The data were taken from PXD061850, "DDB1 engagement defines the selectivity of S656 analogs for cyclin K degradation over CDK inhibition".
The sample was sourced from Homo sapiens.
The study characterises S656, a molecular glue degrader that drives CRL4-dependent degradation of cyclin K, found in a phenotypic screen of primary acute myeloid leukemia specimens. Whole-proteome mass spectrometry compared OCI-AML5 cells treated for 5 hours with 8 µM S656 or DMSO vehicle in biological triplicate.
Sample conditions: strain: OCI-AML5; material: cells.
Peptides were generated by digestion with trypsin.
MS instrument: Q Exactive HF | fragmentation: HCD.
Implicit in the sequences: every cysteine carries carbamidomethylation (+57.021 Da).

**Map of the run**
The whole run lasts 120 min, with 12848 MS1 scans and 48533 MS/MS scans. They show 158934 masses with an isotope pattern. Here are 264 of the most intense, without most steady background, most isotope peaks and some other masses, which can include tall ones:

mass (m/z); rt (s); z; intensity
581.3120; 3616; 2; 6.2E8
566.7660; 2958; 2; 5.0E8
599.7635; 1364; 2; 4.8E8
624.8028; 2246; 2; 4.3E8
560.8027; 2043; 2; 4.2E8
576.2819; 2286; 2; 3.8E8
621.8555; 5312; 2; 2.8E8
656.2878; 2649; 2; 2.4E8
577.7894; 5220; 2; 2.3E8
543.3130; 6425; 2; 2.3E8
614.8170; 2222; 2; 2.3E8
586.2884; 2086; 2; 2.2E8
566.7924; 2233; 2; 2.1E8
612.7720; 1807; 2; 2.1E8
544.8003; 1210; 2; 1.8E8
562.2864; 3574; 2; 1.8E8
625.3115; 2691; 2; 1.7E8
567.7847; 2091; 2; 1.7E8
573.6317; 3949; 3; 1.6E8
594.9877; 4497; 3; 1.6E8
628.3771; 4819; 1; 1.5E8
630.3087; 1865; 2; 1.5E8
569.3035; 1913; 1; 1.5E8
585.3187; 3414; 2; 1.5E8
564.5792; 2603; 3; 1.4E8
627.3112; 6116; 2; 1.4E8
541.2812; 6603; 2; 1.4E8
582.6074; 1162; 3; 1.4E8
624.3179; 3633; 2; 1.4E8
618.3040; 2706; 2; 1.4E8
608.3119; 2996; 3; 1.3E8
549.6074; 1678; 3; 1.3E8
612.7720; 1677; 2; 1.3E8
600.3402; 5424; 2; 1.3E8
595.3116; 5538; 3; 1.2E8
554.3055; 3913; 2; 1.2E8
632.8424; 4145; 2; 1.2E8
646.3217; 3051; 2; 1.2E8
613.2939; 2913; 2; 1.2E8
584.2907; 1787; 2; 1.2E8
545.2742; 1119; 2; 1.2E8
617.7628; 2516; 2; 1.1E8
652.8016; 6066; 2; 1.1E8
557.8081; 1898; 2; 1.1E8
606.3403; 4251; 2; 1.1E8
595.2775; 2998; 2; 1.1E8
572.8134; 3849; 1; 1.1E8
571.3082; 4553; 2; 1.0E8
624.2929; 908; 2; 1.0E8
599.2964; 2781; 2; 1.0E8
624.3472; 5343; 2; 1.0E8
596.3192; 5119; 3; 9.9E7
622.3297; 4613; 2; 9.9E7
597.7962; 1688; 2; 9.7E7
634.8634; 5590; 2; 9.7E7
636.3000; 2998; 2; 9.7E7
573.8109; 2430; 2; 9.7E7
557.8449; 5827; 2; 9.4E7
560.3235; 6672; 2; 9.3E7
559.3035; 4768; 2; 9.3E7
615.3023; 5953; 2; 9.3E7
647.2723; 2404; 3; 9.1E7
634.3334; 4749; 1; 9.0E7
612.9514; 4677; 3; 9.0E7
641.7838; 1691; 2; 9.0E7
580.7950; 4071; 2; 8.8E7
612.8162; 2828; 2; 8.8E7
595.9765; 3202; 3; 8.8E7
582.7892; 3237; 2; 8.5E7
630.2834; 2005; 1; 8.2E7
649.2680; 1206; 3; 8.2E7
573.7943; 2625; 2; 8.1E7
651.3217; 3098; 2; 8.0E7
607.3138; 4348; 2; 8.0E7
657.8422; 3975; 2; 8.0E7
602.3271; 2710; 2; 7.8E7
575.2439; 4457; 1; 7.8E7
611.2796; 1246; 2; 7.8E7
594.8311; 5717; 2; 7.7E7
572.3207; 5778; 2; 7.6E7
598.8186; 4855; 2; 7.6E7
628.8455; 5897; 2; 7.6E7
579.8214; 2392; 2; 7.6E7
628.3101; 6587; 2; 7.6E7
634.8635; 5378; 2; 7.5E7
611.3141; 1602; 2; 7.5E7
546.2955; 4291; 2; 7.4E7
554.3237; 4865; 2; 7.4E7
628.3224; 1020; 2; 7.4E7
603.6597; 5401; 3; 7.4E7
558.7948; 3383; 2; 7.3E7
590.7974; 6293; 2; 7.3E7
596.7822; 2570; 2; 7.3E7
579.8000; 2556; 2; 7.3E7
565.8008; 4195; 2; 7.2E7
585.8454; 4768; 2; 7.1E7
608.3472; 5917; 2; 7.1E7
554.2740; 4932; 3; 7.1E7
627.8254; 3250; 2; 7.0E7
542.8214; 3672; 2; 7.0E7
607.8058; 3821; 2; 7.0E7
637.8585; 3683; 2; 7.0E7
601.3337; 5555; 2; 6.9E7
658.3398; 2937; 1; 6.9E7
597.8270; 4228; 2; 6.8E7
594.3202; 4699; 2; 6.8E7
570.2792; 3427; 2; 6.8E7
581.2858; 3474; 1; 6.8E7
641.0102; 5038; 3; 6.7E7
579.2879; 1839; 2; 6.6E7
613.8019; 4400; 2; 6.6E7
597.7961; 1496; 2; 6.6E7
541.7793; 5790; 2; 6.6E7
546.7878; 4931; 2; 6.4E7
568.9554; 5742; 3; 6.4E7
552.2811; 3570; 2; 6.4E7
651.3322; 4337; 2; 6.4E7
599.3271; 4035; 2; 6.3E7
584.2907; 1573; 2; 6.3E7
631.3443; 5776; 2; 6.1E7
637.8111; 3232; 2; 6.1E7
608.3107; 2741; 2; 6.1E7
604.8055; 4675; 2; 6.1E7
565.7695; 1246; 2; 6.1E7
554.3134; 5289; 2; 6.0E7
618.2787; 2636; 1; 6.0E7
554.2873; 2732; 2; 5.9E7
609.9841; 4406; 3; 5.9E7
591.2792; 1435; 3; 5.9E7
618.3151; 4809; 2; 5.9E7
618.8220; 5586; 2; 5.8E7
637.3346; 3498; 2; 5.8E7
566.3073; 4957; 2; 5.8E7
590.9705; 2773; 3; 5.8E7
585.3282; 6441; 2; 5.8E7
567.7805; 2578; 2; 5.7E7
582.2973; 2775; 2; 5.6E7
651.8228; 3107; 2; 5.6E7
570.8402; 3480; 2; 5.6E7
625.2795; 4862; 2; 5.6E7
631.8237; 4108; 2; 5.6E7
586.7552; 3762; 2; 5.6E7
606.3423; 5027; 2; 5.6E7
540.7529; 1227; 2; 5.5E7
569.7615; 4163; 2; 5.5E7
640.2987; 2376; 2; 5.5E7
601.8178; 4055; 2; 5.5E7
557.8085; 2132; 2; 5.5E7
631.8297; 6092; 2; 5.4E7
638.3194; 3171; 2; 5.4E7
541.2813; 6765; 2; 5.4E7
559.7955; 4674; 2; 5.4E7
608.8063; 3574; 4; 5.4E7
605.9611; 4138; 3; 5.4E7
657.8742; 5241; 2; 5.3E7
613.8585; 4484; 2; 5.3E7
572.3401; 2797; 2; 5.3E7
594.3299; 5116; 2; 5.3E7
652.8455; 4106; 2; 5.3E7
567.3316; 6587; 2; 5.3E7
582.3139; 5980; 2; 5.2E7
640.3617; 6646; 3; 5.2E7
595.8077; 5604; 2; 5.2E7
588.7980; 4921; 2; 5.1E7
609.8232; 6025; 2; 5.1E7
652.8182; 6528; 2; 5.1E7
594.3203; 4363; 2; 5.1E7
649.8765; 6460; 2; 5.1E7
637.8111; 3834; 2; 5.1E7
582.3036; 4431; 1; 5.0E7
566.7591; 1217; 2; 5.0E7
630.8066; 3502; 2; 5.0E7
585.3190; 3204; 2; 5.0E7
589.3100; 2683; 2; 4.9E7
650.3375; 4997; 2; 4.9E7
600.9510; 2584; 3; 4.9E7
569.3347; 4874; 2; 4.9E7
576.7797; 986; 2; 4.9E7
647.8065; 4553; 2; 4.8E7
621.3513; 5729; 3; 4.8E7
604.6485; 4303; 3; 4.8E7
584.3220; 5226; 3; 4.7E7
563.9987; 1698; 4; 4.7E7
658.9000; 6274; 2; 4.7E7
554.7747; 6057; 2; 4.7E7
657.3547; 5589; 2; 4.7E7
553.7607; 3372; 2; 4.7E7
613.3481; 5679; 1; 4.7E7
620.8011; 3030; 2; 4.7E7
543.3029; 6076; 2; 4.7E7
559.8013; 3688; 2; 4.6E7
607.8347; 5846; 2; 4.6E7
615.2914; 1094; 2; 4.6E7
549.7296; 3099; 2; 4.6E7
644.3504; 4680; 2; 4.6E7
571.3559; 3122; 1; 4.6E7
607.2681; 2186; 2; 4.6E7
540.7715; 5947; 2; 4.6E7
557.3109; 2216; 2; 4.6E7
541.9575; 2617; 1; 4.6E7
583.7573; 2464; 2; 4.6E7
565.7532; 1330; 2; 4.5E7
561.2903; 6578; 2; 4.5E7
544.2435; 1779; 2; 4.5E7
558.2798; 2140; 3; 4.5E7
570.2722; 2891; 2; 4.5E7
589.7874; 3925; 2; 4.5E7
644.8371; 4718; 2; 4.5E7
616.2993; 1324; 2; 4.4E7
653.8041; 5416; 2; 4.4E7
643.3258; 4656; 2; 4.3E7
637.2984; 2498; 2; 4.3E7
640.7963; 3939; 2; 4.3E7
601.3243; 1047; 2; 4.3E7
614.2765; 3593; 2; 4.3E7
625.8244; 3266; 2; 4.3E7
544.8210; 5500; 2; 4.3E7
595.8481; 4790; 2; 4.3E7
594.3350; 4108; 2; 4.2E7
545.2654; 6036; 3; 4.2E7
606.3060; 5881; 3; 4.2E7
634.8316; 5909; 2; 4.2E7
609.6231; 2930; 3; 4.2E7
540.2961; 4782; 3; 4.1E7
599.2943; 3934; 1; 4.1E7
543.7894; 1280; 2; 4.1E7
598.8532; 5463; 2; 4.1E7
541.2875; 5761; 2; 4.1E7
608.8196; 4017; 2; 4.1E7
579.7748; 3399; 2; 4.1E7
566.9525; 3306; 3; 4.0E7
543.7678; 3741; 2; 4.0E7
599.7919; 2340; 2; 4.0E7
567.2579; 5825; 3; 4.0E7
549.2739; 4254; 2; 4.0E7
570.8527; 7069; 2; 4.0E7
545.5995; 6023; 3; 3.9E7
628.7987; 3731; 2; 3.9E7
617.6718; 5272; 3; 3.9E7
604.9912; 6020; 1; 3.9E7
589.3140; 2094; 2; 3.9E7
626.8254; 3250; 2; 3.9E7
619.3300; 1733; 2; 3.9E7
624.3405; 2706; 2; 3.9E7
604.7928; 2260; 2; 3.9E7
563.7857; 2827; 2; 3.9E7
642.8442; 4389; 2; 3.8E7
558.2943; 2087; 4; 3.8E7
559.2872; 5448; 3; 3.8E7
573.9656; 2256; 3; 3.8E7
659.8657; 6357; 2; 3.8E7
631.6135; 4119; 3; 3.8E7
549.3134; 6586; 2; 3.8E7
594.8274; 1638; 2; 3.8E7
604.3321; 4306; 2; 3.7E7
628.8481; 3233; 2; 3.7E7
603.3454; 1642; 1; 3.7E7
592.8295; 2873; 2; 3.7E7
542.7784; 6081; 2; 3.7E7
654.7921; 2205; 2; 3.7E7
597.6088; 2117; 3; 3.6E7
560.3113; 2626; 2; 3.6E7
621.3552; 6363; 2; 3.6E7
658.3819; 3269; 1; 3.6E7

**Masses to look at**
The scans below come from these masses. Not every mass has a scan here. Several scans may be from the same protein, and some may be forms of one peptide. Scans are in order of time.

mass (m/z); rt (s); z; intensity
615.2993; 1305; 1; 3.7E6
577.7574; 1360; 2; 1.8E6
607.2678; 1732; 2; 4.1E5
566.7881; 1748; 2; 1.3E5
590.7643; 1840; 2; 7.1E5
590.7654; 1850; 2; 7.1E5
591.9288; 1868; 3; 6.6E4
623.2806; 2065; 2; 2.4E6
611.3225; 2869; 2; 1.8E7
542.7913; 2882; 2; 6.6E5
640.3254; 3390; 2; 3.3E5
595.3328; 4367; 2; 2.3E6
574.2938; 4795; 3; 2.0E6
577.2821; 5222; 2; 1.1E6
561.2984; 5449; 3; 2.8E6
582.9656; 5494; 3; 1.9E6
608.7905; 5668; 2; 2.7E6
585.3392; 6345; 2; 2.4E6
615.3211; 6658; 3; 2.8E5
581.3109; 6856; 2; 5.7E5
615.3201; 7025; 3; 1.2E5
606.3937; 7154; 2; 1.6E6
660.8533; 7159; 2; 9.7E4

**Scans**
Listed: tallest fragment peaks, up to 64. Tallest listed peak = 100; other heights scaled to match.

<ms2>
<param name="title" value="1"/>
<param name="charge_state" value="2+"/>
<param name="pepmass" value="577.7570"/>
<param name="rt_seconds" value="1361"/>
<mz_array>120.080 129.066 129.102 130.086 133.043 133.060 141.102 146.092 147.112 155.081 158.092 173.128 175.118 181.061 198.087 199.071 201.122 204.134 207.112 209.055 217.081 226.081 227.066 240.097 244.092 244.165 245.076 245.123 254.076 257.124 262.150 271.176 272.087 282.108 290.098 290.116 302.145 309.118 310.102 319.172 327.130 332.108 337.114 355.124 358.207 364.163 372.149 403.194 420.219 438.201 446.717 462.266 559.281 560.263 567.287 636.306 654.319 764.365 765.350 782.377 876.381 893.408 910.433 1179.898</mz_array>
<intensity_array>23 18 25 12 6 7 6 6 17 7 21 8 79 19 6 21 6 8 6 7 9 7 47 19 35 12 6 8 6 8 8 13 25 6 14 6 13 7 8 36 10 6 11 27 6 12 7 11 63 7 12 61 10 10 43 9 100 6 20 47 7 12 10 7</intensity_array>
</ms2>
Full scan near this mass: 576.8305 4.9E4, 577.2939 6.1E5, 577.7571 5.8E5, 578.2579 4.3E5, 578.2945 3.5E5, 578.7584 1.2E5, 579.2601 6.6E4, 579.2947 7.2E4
Assignments: 175.118 is y1 +R; 262.150 is y2 +S; 319.172 is y3 +G; 420.219 is y4 +T; 567.287 is y5 +F; 654.319 is y6 +S; 782.377 is y7 +Q; 910.433 is y8 +Q; 245.076 is b2 +ED; 158.092 is y1-NH3; 245.123 is y2-NH3; 302.145 is y3-NH3; 403.194 is y4-NH3; 636.306 is y6-H2O; 764.365 is y7-H2O; 765.350 is y7-NH3; 893.408 is y8-NH3; 446.717 is y8-H2O^2+; 227.066 is b2-H2O; 355.124 is b3-H2O; 217.081 is a2; 244.092 is DQ internal; 257.124 is QQ internal; 372.149 is DQQ internal; 120.080 is imm(F)
Leading candidate: EDQQSFTGSR
Probability correct: 99%

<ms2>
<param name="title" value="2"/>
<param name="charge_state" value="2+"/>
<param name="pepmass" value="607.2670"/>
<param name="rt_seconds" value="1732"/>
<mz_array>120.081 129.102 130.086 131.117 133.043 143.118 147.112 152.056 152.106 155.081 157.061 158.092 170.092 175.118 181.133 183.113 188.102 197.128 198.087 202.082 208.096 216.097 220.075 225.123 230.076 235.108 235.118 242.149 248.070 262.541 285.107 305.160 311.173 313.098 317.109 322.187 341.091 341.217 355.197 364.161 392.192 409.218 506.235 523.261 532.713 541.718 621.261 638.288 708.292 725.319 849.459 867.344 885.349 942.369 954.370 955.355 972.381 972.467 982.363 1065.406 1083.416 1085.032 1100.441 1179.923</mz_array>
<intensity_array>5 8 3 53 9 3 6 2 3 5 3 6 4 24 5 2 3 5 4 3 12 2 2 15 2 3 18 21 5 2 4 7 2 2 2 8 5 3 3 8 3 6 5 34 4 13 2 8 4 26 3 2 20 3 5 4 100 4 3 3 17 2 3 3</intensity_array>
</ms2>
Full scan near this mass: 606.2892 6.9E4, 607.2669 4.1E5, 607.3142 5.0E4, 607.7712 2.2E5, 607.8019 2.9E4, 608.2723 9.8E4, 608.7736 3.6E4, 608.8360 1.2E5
Assignments: 175.118 is y1 +R; 322.187 is y2 +F; 409.218 is y3 +S; 523.261 is y4 +N; 638.288 is y5 +D; 725.319 is y6 +S; 885.349 is y7 +C; 972.381 is y8 +S; 1100.441 is y9 +Q; 242.149 is b2 +LQ; 158.092 is y1-NH3; 305.160 is y2-NH3; 392.192 is y3-NH3; 506.235 is y4-NH3; 621.261 is y5-NH3; 708.292 is y6-NH3; 867.344 is y7-H2O; 954.370 is y8-H2O; 955.355 is y8-NH3; 1083.416 is y9-NH3; 541.718 is y9-H2O^2+; 225.123 is b2-NH3; 311.173 is b3-H2O; 188.102 is QS-CO internal; 198.087 is QS-H2O internal; 202.082 is NS internal; 216.097 is QS internal; 220.075 is SC-CO internal; 230.076 is DN internal; 235.108 is SF internal; 248.070 is SC internal; 317.109 is SDN internal; 120.081 is imm(F); 133.043 is imm(C(cam))
Leading candidate: LQSCSDNSFR
Probability correct: 99%

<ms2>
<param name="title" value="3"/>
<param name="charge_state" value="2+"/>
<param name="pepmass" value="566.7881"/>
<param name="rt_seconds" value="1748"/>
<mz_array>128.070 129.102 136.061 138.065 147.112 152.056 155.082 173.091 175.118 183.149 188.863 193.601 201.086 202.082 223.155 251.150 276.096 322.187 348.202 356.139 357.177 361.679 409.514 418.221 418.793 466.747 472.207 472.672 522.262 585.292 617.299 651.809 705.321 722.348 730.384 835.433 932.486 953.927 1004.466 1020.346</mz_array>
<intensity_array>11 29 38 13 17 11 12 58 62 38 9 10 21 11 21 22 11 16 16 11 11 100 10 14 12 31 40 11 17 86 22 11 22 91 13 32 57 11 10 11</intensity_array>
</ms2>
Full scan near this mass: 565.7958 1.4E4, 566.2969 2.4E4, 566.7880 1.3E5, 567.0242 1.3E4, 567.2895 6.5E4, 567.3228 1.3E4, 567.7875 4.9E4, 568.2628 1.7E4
Assignments: 175.118 is y1 +R; 472.207 is y3 +CH; 585.292 is y4 +L; 722.348 is y5 +H; 361.679 is y5^2+; 835.433 is y6 +L; 418.221 is y6^2+; 932.486 is y7 +P; 466.747 is y7^2+; 201.086 is b2 +AE; 705.321 is y5-NH3; 522.262 is y8-H2O^2+; 173.091 is a2; 223.155 is LH-CO internal; 251.150 is LH internal; 348.202 is PLH internal
Leading candidate: AEPLHLCHR
Probability correct: 99%

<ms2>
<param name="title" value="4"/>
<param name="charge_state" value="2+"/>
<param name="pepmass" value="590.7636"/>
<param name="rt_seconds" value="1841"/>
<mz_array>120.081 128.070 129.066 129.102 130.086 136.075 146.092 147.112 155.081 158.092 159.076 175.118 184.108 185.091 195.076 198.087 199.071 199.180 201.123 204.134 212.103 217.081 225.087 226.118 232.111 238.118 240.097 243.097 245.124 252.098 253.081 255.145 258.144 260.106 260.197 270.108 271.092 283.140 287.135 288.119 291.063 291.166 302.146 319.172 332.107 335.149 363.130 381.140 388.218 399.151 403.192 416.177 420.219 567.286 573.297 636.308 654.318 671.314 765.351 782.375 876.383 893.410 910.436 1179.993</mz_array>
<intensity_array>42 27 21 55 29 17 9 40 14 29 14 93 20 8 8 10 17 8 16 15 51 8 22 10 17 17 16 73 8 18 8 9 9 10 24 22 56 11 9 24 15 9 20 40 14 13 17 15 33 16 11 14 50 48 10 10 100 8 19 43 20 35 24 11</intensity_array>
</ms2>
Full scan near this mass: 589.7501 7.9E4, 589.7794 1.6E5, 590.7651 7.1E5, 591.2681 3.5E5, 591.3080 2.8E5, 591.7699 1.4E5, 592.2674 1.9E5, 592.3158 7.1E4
Compared with scan 1, the neutral mass is about 26.01 Da heavier. Shared peaks include scan 1's y1, y3, y4, y5, y6, y7 and y8. Shifted by that mass: that scan's b2 to 271.092.
Assignments: 175.118 is y1 +R; 319.172 is y3 +GS; 420.219 is y4 +T; 567.286 is y5 +F; 654.318 is y6 +S; 782.375 is y7 +Q; 910.436 is y8 +Q; 271.092 is b2 +(+26)-ED; 399.151 is b3 +Q; 158.092 is y1-NH3; 245.124 is y2-NH3; 302.146 is y3-NH3; 403.192 is y4-NH3; 636.308 is y6-H2O; 765.351 is y7-NH3; 893.410 is y8-NH3; 253.081 is b2-H2O; 381.140 is b3-H2O; 128.070 is a1; 243.097 is a2; 159.076 is TG internal; 120.081 is imm(F)
Leading candidate: (+26)-EDQQSFTGSR
Probability correct: 90%

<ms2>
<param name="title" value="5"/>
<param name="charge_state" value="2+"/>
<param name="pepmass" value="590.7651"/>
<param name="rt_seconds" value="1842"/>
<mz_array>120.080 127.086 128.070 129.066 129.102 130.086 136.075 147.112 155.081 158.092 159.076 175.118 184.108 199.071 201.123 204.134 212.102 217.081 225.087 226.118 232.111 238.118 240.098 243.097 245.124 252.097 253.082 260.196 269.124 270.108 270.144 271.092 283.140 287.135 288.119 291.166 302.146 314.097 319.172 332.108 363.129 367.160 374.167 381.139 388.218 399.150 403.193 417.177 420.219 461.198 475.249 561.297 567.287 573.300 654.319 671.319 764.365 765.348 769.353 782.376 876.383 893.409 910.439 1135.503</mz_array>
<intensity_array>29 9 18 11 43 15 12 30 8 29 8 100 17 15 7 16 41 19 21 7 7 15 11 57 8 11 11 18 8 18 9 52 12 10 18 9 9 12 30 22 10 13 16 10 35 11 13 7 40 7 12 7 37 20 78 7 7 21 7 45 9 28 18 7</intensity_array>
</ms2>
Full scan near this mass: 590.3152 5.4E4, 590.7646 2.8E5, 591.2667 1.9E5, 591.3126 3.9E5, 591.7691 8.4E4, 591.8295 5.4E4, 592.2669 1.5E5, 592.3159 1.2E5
The same precursor as scan 4 and at about the same time. Shared peaks include scan 4's b3, y1, y3, y4, y5, y6, y7 and y8.
Assignments: 175.118 is y1 +R; 319.172 is y3 +GS; 420.219 is y4 +T; 567.287 is y5 +F; 654.319 is y6 +S; 782.376 is y7 +Q; 910.439 is y8 +Q; 271.092 is b2 +(+26)-ED; 399.150 is b3 +Q; 158.092 is y1-NH3; 245.124 is y2-NH3; 302.146 is y3-NH3; 403.193 is y4-NH3; 764.365 is y7-H2O; 765.348 is y7-NH3; 893.409 is y8-NH3; 253.082 is b2-H2O; 381.139 is b3-H2O; 128.070 is a1; 243.097 is a2; 159.076 is TG internal; 120.080 is imm(F)
Leading candidate: (+26)-EDQQSFTGSR
Probability correct: 90%

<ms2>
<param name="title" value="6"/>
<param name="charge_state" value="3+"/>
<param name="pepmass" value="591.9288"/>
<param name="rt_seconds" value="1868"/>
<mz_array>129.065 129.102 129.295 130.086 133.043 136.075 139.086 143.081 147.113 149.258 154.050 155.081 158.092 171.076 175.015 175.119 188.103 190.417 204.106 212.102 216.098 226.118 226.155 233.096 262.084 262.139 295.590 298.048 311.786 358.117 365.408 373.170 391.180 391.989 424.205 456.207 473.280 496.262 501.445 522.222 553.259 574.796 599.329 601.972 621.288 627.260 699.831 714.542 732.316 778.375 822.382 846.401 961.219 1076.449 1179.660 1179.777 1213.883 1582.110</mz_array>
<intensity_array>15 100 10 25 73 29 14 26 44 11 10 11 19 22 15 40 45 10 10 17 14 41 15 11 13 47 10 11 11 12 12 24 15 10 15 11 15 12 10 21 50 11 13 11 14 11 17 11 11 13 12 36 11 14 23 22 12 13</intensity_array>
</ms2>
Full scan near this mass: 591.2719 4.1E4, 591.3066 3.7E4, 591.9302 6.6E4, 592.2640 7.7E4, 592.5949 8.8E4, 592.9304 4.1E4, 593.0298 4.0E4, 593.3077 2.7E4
Assignments: 147.113 is y1 +K; 262.139 is y2 +D; 391.180 is y3 +E; 522.222 is y4 +M; 621.288 is y5 +V; 846.401 is y7 +PQ; 1076.449 is y9 +DD; 699.831 is y12^2+ +PPK; 216.098 is b2 +NT; 129.102 is y1-H2O; 130.086 is y1-NH3; 373.170 is y3-H2O; 732.316 is y6-NH3; 358.117 is b3-H2O; 188.103 is a2; 456.207 is PKDD internal; 553.259 is PPKDD internal; 133.043 is imm(C(cam))
Leading candidate: NTCPPKDDPQVMEDK
Probability correct: 99%

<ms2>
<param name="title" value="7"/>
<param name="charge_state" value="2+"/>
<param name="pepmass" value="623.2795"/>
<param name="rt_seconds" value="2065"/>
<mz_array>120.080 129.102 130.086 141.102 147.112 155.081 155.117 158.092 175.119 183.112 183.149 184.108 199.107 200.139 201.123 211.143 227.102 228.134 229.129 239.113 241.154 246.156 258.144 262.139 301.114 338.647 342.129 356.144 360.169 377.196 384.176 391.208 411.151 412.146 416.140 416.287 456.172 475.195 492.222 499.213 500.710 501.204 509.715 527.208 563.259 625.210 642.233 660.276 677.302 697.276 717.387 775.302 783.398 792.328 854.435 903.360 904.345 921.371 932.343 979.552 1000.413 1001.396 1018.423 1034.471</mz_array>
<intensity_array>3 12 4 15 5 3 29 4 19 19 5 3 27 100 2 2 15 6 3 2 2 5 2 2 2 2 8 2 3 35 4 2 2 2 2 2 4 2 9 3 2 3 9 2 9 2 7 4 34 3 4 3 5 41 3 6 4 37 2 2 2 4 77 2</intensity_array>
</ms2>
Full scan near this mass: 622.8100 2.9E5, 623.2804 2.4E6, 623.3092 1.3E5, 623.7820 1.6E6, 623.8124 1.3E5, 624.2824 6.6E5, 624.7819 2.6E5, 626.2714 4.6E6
Assignments: 175.119 is y1 +R; 246.156 is y2 +A; 377.196 is y3 +M; 492.222 is y4 +D; 563.259 is y5 +A; 677.302 is y6 +N; 792.328 is y7 +D; 921.371 is y8 +E; 1018.423 is y9 +P; 509.715 is y9^2+; 228.134 is b2 +NI; 158.092 is y1-NH3; 229.129 is y2-NH3; 360.169 is y3-NH3; 475.195 is y4-NH3; 660.276 is y6-NH3; 775.302 is y7-NH3; 903.360 is y8-H2O; 904.345 is y8-NH3; 1001.396 is y9-NH3; 500.710 is y9-H2O^2+; 501.204 is y9-NH3^2+; 200.139 is a2; 183.149 is IP-CO internal; 199.107 is PE-CO internal; 211.143 is IP internal; 227.102 is PE internal; 301.114 is DNA internal; 342.129 is PED internal; 416.140 is DNAD internal; 456.172 is PEDN internal; 527.208 is PEDNA internal; 642.233 is PEDNAD internal
Leading candidate: NIPEDNADMAR
Probability correct: 99%

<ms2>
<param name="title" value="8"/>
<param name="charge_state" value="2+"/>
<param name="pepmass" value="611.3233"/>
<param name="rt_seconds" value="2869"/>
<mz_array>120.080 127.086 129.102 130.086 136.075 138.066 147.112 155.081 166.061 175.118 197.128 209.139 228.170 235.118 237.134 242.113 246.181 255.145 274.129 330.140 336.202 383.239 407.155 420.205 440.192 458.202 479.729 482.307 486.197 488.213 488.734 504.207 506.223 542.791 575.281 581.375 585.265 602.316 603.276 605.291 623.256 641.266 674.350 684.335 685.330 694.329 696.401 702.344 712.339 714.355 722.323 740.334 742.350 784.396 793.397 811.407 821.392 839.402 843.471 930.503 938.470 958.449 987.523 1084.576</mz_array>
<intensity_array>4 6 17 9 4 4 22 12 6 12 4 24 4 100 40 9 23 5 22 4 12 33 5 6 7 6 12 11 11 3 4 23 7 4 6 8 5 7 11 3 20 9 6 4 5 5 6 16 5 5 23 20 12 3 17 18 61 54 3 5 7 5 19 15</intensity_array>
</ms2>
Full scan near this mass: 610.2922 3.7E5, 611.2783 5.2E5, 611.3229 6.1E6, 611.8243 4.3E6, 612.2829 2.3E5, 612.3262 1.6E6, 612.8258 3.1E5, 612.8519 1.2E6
Assignments: 147.112 is y1 +K; 246.181 is y2 +V; 383.239 is y3 +H; 482.307 is y4 +V; 581.375 is y5 +V; 696.401 is y6 +D; 843.471 is y7 +F; 930.503 is y8 +S; 987.523 is y9 +G; 1084.576 is y10 +P; 542.791 is y10^2+; 235.118 is b2 +HP; 641.266 is b6; 740.334 is b7 +V; 839.402 is b8 +V; 420.205 is b8^2+; 488.734 is b9^2+ +H; 129.102 is y1-H2O; 130.086 is y1-NH3; 228.170 is y2-H2O; 274.129 is b3-H2O; 623.256 is b6-H2O; 722.323 is b7-H2O; 821.392 is b8-H2O; 958.449 is b9-H2O; 479.729 is b9-H2O^2+; 712.339 is a7; 811.407 is a8; 602.316 is prec-H2O^2+; 127.086 is PG-CO internal; 155.081 is PG internal; 209.139 is VH-CO internal; 237.134 is VH internal; 242.113 is PGS internal; 336.202 is VVH internal; 407.155 is GSFD internal; 504.207 is PGSFD internal; 603.276 is PGSFDV internal; 120.080 is imm(F)
Leading candidate: HPGSFDVVHVK
Probability correct: 99%

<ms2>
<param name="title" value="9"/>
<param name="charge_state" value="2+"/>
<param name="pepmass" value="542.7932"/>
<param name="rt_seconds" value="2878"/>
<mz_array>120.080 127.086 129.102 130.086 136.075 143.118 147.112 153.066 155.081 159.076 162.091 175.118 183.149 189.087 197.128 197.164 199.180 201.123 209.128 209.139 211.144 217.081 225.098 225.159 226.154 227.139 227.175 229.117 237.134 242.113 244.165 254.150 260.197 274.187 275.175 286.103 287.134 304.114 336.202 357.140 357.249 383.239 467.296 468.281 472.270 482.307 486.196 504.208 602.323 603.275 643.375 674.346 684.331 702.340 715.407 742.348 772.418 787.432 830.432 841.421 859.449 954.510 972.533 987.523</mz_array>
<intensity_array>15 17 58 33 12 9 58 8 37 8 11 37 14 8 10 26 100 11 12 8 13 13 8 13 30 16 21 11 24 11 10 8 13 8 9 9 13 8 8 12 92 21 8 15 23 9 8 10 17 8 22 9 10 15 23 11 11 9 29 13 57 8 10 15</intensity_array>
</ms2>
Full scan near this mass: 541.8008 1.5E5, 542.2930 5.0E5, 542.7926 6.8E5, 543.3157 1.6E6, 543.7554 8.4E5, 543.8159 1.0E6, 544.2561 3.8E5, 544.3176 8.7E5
Against scan 8, the neutral mass is about 137.06 Da lighter. The peaks in common include that scan's y1, y3, y4 and y9. Moved by the same mass: scan 8's b6 to 504.208 (b5 here), b7 to 603.275 (b6 here), b8 to 702.340 (b7 here).
Assignments: 147.112 is y1 +K; 383.239 is y3 +HV; 482.307 is y4 +V; 987.523 is y9; 155.081 is b2 +PG; 242.113 is b3 +S; 504.208 is b5 +FD; 603.275 is b6 +V; 702.340 is b7 +V; 129.102 is y1-H2O; 130.086 is y1-NH3; 486.196 is b5-H2O; 684.331 is b7-H2O; 127.086 is a2; 674.346 is a7; 336.202 is VVH internal; 120.080 is imm(F)
Leading candidate: PGSFDVVHVK
Probability correct: 99%

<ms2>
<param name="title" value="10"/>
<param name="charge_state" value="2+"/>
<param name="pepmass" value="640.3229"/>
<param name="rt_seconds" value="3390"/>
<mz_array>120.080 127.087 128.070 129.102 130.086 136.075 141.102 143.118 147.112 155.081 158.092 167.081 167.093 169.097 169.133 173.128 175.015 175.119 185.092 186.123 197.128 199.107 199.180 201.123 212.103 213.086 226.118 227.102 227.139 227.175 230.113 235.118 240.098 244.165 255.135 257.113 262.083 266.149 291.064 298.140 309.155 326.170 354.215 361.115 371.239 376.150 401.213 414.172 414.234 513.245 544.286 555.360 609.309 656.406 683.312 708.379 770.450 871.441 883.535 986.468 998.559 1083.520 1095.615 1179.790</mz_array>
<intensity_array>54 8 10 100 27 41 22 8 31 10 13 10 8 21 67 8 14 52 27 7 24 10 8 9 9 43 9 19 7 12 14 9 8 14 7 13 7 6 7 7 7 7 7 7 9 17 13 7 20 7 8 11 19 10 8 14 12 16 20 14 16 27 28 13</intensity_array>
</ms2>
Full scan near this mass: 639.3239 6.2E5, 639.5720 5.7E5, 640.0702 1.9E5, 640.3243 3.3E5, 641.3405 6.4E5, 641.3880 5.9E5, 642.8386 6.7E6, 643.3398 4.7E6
Assignments: 175.119 is y1 +R; 401.213 is y3 +PE; 609.309 is y5 +AH; 708.379 is y6 +V; 871.441 is y7 +Y; 986.468 is y8 +D; 1083.520 is y9 +P; 197.128 is b2 +PV; 158.092 is y1-NH3; 169.133 is a2; 376.150 is PDY internal; 683.312 is PDYVAH internal; 136.075 is imm(Y)
Leading candidate: PVPDYVAHPER
Probability correct: 99%

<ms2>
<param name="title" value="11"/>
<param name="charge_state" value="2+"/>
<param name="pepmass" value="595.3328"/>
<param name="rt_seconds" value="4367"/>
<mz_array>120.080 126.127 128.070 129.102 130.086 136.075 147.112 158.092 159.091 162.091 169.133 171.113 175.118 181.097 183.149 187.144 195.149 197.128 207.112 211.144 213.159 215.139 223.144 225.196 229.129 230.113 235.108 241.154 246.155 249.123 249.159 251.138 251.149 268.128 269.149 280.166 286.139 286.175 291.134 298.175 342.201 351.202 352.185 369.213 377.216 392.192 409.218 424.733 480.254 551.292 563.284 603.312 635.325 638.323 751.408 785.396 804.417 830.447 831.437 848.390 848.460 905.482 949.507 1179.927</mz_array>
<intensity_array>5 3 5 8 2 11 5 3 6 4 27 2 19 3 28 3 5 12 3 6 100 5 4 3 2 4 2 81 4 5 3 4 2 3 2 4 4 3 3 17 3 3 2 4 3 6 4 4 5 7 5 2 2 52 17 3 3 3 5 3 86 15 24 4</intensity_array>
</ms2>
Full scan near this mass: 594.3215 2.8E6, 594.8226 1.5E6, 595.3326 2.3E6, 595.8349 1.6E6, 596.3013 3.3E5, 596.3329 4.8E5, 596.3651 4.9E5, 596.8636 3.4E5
Assignments: 175.118 is y1 +R; 246.155 is y2 +A; 409.218 is y3 +Y; 480.254 is y4 +A; 551.292 is y5 +A; 638.323 is y6 +S; 751.408 is y7 +I; 848.460 is y8 +P; 424.733 is y8^2+; 949.507 is y9 +T; 128.070 is b1 +(+26)-T; 241.154 is b2 +L; 342.201 is b3 +T; 158.092 is y1-NH3; 229.129 is y2-NH3; 392.192 is y3-NH3; 830.447 is y8-H2O; 831.437 is y8-NH3; 223.144 is b2-H2O; 213.159 is a2; 183.149 is PI-CO internal; 187.144 is LT-CO internal; 197.128 is LT-H2O internal; 207.112 is AY-CO internal; 211.144 is PI internal; 215.139 is LT internal; 230.113 is SAA internal; 235.108 is AY internal; 280.166 is PIS-H2O internal; 298.175 is PIS internal; 369.213 is PISA internal; 603.312 is PISAAY internal; 136.075 is imm(Y)
Leading candidate: (+26)-TLTPISAAYAR
Probability correct: 85%
Could also be: another sequence or form (15%)

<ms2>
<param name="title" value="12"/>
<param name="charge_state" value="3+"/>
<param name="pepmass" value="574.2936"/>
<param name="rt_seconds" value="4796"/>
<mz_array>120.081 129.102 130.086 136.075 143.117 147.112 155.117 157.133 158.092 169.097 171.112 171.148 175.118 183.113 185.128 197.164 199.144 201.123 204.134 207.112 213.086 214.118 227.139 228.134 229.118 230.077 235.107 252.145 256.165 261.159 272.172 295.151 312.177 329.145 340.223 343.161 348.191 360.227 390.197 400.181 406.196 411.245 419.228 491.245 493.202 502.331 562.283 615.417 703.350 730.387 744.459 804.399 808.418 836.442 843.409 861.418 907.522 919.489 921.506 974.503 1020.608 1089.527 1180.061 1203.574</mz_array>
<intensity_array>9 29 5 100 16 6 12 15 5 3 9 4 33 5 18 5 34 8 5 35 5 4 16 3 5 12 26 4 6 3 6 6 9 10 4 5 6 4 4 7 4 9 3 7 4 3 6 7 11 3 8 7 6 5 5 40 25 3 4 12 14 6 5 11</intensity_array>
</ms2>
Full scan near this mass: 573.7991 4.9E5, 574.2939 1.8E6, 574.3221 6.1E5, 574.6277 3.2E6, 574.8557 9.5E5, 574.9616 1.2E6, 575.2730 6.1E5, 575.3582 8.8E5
Assignments: 175.118 is y1 +R; 312.177 is y2 +H; 411.245 is y3 +V; 703.350 is y5 +EY; 804.399 is y6 +T; 861.418 is y7 +G; 974.503 is y8 +L; 1089.527 is y9 +D; 1203.574 is y10 +N; 235.107 is b2 +YA; 348.191 is b3 +I; 419.228 is b4 +A; 158.092 is y1-NH3; 295.151 is y2-NH3; 207.112 is a2; 143.117 is AV-CO internal; 157.133 is AI-CO internal; 171.112 is AV internal; 185.128 is AI internal; 201.123 is DL-CO internal; 214.118 is VN internal; 229.118 is DL internal; 230.077 is ND internal; 256.165 is AIA internal; 329.145 is VND internal; 343.161 is NDL internal; 400.181 is AVND internal; 136.075 is imm(Y)
Leading candidate: YAIAVNDLGTEYVHR
Probability correct: 99%

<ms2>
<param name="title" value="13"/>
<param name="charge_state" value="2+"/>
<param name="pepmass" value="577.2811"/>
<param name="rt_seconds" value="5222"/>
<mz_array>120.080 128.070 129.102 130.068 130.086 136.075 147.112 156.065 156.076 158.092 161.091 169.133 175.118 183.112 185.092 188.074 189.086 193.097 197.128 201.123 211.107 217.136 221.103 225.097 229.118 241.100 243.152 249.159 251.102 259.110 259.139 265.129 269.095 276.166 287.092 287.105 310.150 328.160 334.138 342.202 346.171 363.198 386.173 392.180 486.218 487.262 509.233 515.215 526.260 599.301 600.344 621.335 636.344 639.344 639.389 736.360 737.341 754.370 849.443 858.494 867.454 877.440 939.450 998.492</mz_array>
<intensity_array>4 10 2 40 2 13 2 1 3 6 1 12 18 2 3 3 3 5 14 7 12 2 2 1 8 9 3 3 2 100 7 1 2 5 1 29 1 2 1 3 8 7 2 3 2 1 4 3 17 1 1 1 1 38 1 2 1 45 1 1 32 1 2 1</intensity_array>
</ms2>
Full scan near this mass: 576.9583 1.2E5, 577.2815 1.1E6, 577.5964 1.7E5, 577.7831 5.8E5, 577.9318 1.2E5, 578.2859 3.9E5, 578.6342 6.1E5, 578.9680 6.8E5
Assignments: 175.118 is y1 +R; 276.166 is y2 +T; 363.198 is y3 +S; 526.260 is y4 +Y; 639.344 is y5 +I; 754.370 is y6 +D; 867.454 is y7 +I; 998.492 is y8 +M; 156.065 is b1 +(+26)-E; 287.105 is b2 +M; 515.215 is b4 +ID; 158.092 is y1-NH3; 259.139 is y2-NH3; 346.171 is y3-NH3; 509.233 is y4-NH3; 621.335 is y5-H2O; 736.360 is y6-H2O; 737.341 is y6-NH3; 849.443 is y7-H2O; 269.095 is b2-H2O; 128.070 is a1; 259.110 is a2; 161.091 is ST-CO internal; 189.086 is ST internal; 201.123 is ID-CO internal; 229.118 is ID internal; 251.102 is YS internal; 342.202 is IDI internal; 392.180 is DIY internal; 136.075 is imm(Y)
Leading candidate: (+26)-EMIDIYSTR
Probability correct: 90%

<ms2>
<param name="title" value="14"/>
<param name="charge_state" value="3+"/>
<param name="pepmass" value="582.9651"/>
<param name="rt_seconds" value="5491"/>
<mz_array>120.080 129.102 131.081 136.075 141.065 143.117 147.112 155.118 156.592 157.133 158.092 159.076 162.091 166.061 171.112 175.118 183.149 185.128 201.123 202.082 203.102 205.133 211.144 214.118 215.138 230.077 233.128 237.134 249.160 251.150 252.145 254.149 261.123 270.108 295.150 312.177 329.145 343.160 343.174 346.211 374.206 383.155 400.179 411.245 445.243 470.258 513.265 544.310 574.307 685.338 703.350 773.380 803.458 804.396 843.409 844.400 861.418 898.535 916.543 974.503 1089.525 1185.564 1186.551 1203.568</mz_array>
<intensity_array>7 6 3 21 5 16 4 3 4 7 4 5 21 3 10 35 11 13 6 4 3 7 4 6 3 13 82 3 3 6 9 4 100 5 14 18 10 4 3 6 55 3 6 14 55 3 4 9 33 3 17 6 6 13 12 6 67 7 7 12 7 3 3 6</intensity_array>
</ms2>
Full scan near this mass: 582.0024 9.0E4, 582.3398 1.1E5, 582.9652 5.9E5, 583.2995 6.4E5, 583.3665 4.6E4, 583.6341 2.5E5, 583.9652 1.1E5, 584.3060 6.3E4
Compared with scan 12, this peptide measures about 26.01 Da heavier. The peaks in common include that scan's y2, y3, y5, y6, y7, y8, y9 and y10. Moved by the same mass: scan 12's b2 to 261.123, b3 to 374.206, b4 to 445.243.
Assignments: 175.118 is y1 +R; 312.177 is y2 +H; 156.592 is y2^2+; 411.245 is y3 +V; 574.307 is y4 +Y; 703.350 is y5 +E; 804.396 is y6 +T; 861.418 is y7 +G; 974.503 is y8 +L; 1089.525 is y9 +D; 1203.568 is y10 +N; 261.123 is b2 +(+26)-YA; 374.206 is b3 +I; 445.243 is b4 +A; 544.310 is b5 +V; 773.380 is b7 +ND; 158.092 is y1-NH3; 295.150 is y2-NH3; 685.338 is y5-H2O; 343.174 is y5-H2O^2+; 843.409 is y7-H2O; 844.400 is y7-NH3; 1185.564 is y10-H2O; 1186.551 is y10-NH3; 162.091 is a1; 233.128 is a2; 346.211 is a3; 131.081 is GT-CO internal; 141.065 is GT-H2O internal; 143.117 is AV-CO internal; 157.133 is AI-CO internal; 159.076 is GT internal; 171.112 is AV internal; 185.128 is AI internal; 202.082 is ND-CO internal; 214.118 is VN internal; 230.077 is ND internal; 237.134 is VH internal; 329.145 is VND internal; 343.160 is NDL internal; 400.179 is AVND internal; 136.075 is imm(Y)
Leading candidate: (+26)-YAIAVNDLGTEYVHR
Probability correct: 90%

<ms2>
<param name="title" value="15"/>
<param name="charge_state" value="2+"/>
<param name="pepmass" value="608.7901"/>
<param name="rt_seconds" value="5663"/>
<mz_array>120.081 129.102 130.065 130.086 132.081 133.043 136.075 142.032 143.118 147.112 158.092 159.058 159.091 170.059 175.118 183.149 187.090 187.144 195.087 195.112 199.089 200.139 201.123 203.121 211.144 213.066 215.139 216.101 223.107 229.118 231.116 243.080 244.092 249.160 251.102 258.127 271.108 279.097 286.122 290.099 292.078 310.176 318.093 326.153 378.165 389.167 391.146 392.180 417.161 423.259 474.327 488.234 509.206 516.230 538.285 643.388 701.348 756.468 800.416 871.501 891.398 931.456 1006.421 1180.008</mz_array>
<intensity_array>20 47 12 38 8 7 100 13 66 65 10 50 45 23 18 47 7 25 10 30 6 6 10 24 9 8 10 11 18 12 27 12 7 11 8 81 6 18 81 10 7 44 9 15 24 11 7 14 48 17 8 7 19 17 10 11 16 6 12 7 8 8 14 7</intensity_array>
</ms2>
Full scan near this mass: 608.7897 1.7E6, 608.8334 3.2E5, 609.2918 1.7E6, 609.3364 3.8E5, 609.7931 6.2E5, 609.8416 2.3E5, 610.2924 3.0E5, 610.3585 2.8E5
Assignments: 147.112 is y1 +K; 310.176 is y2 +Y; 423.259 is y3 +L; 538.285 is y4 +D; 701.348 is y5 +Y; 800.416 is y6 +V; 931.456 is y7 +M; 286.122 is b2 +(+26)-VC; 417.161 is b3 +M; 516.230 is b4 +V; 129.102 is y1-H2O; 130.086 is y1-NH3; 258.127 is a2; 389.167 is a3; 488.234 is a4; 201.123 is DL-CO internal; 203.121 is MV-CO internal; 229.118 is DL internal; 231.116 is MV internal; 251.102 is YD-CO internal; 279.097 is YD internal; 292.078 is CM internal; 378.165 is VYD internal; 391.146 is CMV internal; 392.180 is YDL internal; 509.206 is MVYD internal; 133.043 is imm(C(cam)); 136.075 is imm(Y)
Leading candidate: (+26)-VCMVYDLYK
Probability correct: 90%

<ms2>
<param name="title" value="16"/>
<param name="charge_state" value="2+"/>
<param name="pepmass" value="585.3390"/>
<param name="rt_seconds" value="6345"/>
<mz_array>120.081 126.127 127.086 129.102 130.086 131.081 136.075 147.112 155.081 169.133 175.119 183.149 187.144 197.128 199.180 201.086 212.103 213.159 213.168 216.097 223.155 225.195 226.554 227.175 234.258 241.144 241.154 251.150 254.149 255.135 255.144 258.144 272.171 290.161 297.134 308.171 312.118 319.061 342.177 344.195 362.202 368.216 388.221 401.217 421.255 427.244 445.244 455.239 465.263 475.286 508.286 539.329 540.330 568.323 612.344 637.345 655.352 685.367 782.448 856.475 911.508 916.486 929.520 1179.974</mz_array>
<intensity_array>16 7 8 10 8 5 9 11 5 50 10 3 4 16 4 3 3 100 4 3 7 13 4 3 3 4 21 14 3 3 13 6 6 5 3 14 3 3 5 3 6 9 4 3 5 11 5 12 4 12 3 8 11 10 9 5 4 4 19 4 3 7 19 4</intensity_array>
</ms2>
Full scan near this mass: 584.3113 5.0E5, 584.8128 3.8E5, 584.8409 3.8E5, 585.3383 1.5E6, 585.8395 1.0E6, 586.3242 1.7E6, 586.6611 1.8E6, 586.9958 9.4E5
Assignments: 147.112 is y1 +K; 362.202 is y3 +SQ; 475.286 is y4 +L; 612.344 is y5 +H; 782.448 is y7 +GL; 929.520 is y8 +F; 465.263 is y8^2+; 241.154 is b2 +(+26)-TL; 388.221 is b3 +F; 445.244 is b4 +G; 129.102 is y1-H2O; 130.086 is y1-NH3; 258.144 is y2-NH3; 344.195 is y3-H2O; 911.508 is y8-H2O; 213.159 is a2; 216.097 is SQ internal; 223.155 is LH-CO internal; 251.150 is LH internal; 308.171 is GLH internal; 421.255 is GLHL internal; 455.239 is FGLH internal; 120.081 is imm(F)
Leading candidate: (+26)-TLFGLHLSQK
Probability correct: 80%
Could also be: another sequence or form (20%)

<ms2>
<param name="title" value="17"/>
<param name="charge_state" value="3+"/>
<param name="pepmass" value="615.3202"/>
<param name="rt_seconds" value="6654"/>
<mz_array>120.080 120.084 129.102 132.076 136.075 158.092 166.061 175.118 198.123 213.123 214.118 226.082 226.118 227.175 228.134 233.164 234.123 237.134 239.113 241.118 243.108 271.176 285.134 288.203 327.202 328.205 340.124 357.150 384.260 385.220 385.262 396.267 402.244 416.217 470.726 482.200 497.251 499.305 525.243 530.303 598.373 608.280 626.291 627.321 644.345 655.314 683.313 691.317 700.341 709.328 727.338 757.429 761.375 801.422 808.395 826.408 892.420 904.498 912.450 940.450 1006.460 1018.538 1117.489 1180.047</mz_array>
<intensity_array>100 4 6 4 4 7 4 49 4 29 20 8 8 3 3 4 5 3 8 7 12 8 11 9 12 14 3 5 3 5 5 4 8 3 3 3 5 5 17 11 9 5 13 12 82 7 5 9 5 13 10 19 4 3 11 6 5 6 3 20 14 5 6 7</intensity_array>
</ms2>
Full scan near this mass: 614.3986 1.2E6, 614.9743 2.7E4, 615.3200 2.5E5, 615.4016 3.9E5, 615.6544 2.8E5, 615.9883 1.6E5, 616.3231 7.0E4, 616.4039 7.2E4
Assignments: 175.118 is y1 +R; 288.203 is y2 +L; 402.244 is y3 +N; 530.303 is y4 +Q; 644.345 is y5 +N; 757.429 is y6 +I; 904.498 is y7 +F; 1018.538 is y8 +N; 241.118 is b2 +(+26)-DV; 525.243 is b4 +FH; 626.291 is b5 +T; 727.338 is b6 +T; 826.408 is b7 +V; 940.450 is b8 +N; 470.726 is b8^2+; 158.092 is y1-NH3; 271.176 is y2-NH3; 385.220 is y3-NH3; 627.321 is y5-NH3; 608.280 is b5-H2O; 709.328 is b6-H2O; 808.395 is b7-H2O; 213.123 is a2; 497.251 is a4; 912.450 is a8; 214.118 is VN internal; 228.134 is IN internal; 239.113 is HT internal; 243.108 is NQ internal; 285.134 is FH internal; 357.150 is NQN internal; 120.080 is imm(F)
Leading candidate: (+26)-DVFHTTVNFINQNLR
Probability correct: 90%

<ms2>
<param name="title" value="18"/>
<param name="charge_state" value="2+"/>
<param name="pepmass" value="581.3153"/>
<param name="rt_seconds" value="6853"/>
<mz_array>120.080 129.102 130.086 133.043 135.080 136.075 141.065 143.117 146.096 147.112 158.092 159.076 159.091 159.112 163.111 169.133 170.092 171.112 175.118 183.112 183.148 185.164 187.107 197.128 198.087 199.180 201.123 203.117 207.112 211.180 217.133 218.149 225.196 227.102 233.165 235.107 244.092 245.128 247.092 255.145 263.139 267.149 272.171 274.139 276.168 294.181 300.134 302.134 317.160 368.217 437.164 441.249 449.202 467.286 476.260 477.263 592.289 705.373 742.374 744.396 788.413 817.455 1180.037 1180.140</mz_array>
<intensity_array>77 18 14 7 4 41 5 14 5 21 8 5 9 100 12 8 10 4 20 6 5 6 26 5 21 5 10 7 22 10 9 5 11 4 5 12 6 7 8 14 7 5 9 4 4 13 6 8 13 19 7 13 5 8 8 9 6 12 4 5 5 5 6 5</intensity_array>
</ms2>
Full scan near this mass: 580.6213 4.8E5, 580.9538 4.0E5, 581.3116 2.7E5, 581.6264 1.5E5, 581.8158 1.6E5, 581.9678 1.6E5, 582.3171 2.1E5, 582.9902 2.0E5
Assignments: no assignments
Leading candidate: none found

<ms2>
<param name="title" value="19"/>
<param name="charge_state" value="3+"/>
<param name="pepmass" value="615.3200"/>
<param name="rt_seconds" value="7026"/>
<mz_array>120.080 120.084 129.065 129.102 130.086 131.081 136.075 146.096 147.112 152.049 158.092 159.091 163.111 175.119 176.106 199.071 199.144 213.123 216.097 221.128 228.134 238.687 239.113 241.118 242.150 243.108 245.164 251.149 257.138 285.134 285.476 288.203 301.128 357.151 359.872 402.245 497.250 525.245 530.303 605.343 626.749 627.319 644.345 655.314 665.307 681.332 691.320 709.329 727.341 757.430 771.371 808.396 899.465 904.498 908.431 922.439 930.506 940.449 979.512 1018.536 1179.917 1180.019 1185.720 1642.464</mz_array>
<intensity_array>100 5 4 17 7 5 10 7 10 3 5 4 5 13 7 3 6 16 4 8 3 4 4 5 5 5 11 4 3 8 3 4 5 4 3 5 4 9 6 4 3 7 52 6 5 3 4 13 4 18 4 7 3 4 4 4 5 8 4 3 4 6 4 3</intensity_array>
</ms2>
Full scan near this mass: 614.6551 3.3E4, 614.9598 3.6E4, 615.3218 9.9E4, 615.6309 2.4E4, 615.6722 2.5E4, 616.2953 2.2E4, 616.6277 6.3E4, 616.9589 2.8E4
The same precursor as scan 17, but 6 min later. Shared peaks include that scan's y1, y2, y3, y4, y5, y6, y7 and y8.
Assignments: 175.119 is y1 +R; 288.203 is y2 +L; 402.245 is y3 +N; 530.303 is y4 +Q; 644.345 is y5 +N; 757.430 is y6 +I; 904.498 is y7 +F; 1018.536 is y8 +N; 241.118 is b2 +(+26)-DV; 525.245 is b4 +FH; 727.341 is b6 +TT; 940.449 is b8 +VN; 158.092 is y1-NH3; 627.319 is y5-NH3; 709.329 is b6-H2O; 808.396 is b7-H2O; 922.439 is b8-H2O; 213.123 is a2; 497.250 is a4; 228.134 is IN internal; 239.113 is HT internal; 243.108 is NQ internal; 257.138 is FH-CO internal; 285.134 is FH internal; 357.151 is NQN internal; 120.080 is imm(F)
Leading candidate: (+26)-DVFHTTVNFINQNLR
Probability correct: 85%
Could also be: another sequence or form (15%)

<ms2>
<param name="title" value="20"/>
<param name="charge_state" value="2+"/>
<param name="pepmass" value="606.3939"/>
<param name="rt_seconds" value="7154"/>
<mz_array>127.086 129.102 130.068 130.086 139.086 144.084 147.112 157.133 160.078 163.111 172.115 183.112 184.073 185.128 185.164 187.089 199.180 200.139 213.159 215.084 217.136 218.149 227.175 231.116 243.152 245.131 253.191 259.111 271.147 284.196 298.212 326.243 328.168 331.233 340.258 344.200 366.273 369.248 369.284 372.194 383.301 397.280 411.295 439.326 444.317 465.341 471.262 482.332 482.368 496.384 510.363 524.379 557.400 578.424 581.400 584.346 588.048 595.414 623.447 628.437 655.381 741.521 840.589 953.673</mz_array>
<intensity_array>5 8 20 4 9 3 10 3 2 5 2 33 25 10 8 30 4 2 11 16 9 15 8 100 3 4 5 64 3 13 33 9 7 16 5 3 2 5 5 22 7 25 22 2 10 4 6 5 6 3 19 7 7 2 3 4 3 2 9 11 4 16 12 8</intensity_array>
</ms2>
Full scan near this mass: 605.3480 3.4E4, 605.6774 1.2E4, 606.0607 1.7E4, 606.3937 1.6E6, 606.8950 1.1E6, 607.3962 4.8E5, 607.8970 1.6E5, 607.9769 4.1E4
Assignments: 147.112 is y1 +K; 218.149 is y2 +A; 331.233 is y3 +L; 444.317 is y4 +L; 557.400 is y5 +L; 628.437 is y6 +A; 741.521 is y7 +L; 840.589 is y8 +V; 953.673 is y9 +L; 259.111 is b2 +(+26)-TM; 372.194 is b3 +L; 471.262 is b4 +V; 584.346 is b5 +L; 655.381 is b6 +A; 129.102 is y1-H2O; 130.086 is y1-NH3; 200.139 is y2-H2O; 231.116 is a2; 344.200 is a3; 157.133 is LA-CO internal; 185.128 is LA internal; 185.164 is LV-CO internal; 199.180 is LL-CO internal; 213.159 is LV internal; 217.136 is ML-CO internal; 227.175 is LL internal; 245.131 is ML internal; 284.196 is VLA internal; 298.212 is LAL internal; 326.243 is LVL internal; 340.258 is LLL internal; 397.280 is LVLA internal; 411.295 is LALL internal
Leading candidate: (+26)-TMLVLALLLAK
Probability correct: 85%
Could also be: another sequence or form (15%)

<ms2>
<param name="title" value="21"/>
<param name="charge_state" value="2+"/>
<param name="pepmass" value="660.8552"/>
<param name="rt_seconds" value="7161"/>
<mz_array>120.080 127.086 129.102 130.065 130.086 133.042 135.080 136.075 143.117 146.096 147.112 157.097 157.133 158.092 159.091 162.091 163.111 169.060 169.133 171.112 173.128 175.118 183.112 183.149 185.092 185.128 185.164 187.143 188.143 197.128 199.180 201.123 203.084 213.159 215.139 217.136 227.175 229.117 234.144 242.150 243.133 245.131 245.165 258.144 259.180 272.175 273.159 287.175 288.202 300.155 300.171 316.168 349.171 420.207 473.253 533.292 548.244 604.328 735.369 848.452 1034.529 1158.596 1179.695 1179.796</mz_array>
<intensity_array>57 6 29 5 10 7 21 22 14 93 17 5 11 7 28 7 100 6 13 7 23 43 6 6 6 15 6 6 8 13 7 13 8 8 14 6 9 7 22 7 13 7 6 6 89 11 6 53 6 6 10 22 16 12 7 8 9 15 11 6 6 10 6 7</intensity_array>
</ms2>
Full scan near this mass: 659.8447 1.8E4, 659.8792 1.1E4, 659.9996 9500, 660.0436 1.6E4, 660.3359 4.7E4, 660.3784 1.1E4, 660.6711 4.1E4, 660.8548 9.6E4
Assignments: 147.112 is y1 +K; 234.144 is y2 +S; 349.171 is y3 +D; 420.207 is y4 +A; 533.292 is y5 +L; 604.328 is y6 +A; 735.369 is y7 +M; 848.452 is y8 +L; 1034.529 is y9 +W; 287.175 is b2 +(+26)-LF; 473.253 is b3 +W; 129.102 is y1-H2O; 130.086 is y1-NH3; 258.144 is y5-H2O^2+; 259.180 is a2; 300.155 is LAD internal; 316.168 is LMA internal; 120.080 is imm(F); 159.091 is imm(W)
Leading candidate: (+26)-LFWLMALADSK
Probability correct: 85%
Could also be: another sequence or form (15%)

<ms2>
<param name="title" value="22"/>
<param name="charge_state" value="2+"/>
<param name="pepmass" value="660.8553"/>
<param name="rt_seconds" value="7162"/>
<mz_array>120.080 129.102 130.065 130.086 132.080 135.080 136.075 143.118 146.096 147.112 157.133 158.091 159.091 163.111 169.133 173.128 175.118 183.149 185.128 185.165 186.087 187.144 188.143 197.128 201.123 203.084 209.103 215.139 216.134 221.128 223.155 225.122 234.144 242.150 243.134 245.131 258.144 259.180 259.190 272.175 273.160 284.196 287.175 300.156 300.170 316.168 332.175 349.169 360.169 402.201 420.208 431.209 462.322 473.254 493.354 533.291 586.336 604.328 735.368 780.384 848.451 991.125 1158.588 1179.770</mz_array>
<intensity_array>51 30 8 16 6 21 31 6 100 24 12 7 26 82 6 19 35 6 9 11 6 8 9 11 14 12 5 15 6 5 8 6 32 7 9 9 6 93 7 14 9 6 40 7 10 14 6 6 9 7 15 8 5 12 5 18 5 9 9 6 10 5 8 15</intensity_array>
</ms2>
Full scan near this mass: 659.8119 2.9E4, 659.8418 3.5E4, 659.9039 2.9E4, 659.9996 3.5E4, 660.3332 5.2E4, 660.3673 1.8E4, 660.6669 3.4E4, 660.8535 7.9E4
Same precursor as scan 21 and at about the same time. The peaks in common include that scan's y1, y2, y3, y4, y5, y6, y7 and y8.
Assignments: 147.112 is y1 +K; 234.144 is y2 +S; 349.169 is y3 +D; 420.208 is y4 +A; 533.291 is y5 +L; 604.328 is y6 +A; 735.368 is y7 +M; 848.451 is y8 +L; 287.175 is b2 +(+26)-LF; 473.254 is b3 +W; 586.336 is b4 +L; 129.102 is y1-H2O; 130.086 is y1-NH3; 216.134 is y2-H2O; 402.201 is y4-H2O; 258.144 is y5-H2O^2+; 259.180 is a2; 300.156 is LAD internal; 316.168 is LMA internal; 431.209 is WLM internal; 120.080 is imm(F); 159.091 is imm(W)
Leading candidate: (+26)-LFWLMALADSK
Probability correct: 85%
Could also be: another sequence or form (15%)

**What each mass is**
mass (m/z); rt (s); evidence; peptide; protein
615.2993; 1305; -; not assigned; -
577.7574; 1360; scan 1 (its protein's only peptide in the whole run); EDQQSFTGSR; LAT2 (rests on one peptide)
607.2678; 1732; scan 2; LQSCSDNSFR; BID
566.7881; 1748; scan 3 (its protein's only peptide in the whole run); AEPLHLCHR; RPUSD4 (rests on one peptide)
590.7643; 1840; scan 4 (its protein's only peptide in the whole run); (+26)-EDQQSFTGSR; LAT2 (rests on one peptide)
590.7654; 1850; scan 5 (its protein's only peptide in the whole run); (+26)-EDQQSFTGSR; LAT2 (rests on one peptide)
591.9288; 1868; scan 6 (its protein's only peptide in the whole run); NTCPPKDDPQVMEDK; PRR3 (rests on one peptide)
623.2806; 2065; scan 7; NIPEDNADMAR; ATIC
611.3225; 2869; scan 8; HPGSFDVVHVK; RPS4X (or a close relative)
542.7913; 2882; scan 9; PGSFDVVHVK; RPS4X (or a close relative)
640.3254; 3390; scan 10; PVPDYVAHPER; TSSC4
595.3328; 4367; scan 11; (+26)-TLTPISAAYAR; ATIC
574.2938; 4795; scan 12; YAIAVNDLGTEYVHR; GLS
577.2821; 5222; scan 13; (+26)-EMIDIYSTR; PSMD3
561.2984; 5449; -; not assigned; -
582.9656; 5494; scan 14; (+26)-YAIAVNDLGTEYVHR; GLS
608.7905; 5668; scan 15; (+26)-VCMVYDLYK; ATIC
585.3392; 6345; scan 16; (+26)-TLFGLHLSQK (uncertain); ATIC, if the peptide is right
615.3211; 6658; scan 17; (+26)-DVFHTTVNFINQNLR; BID
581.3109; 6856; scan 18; not assigned; -
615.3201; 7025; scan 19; (+26)-DVFHTTVNFINQNLR; BID
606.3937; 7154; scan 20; (+26)-TMLVLALLLAK; BID
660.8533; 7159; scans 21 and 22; (+26)-LFWLMALADSK; MYCBP2

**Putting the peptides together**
- Scans 2, 17, 19 and 20: 3 peptides of BH3-interacting domain death agonist (BID, P55957). These scans cover residues 25-34, 147-157 and 169-183 of its 195 residues.
- Scans 7, 11 and 15: 3 peptides of Bifunctional purine biosynthesis protein ATIC (ATIC, P31939). These scans cover residues 80-90 and 286-305 of its 592 residues. Scan 16 may belong here too.
- Scans 8 and 9: 2 peptides of Small ribosomal subunit protein eS4, X isoform (RPS4X, P62701). These scans cover residues 201-211 of its 263 residues. Each could also come from a close relative.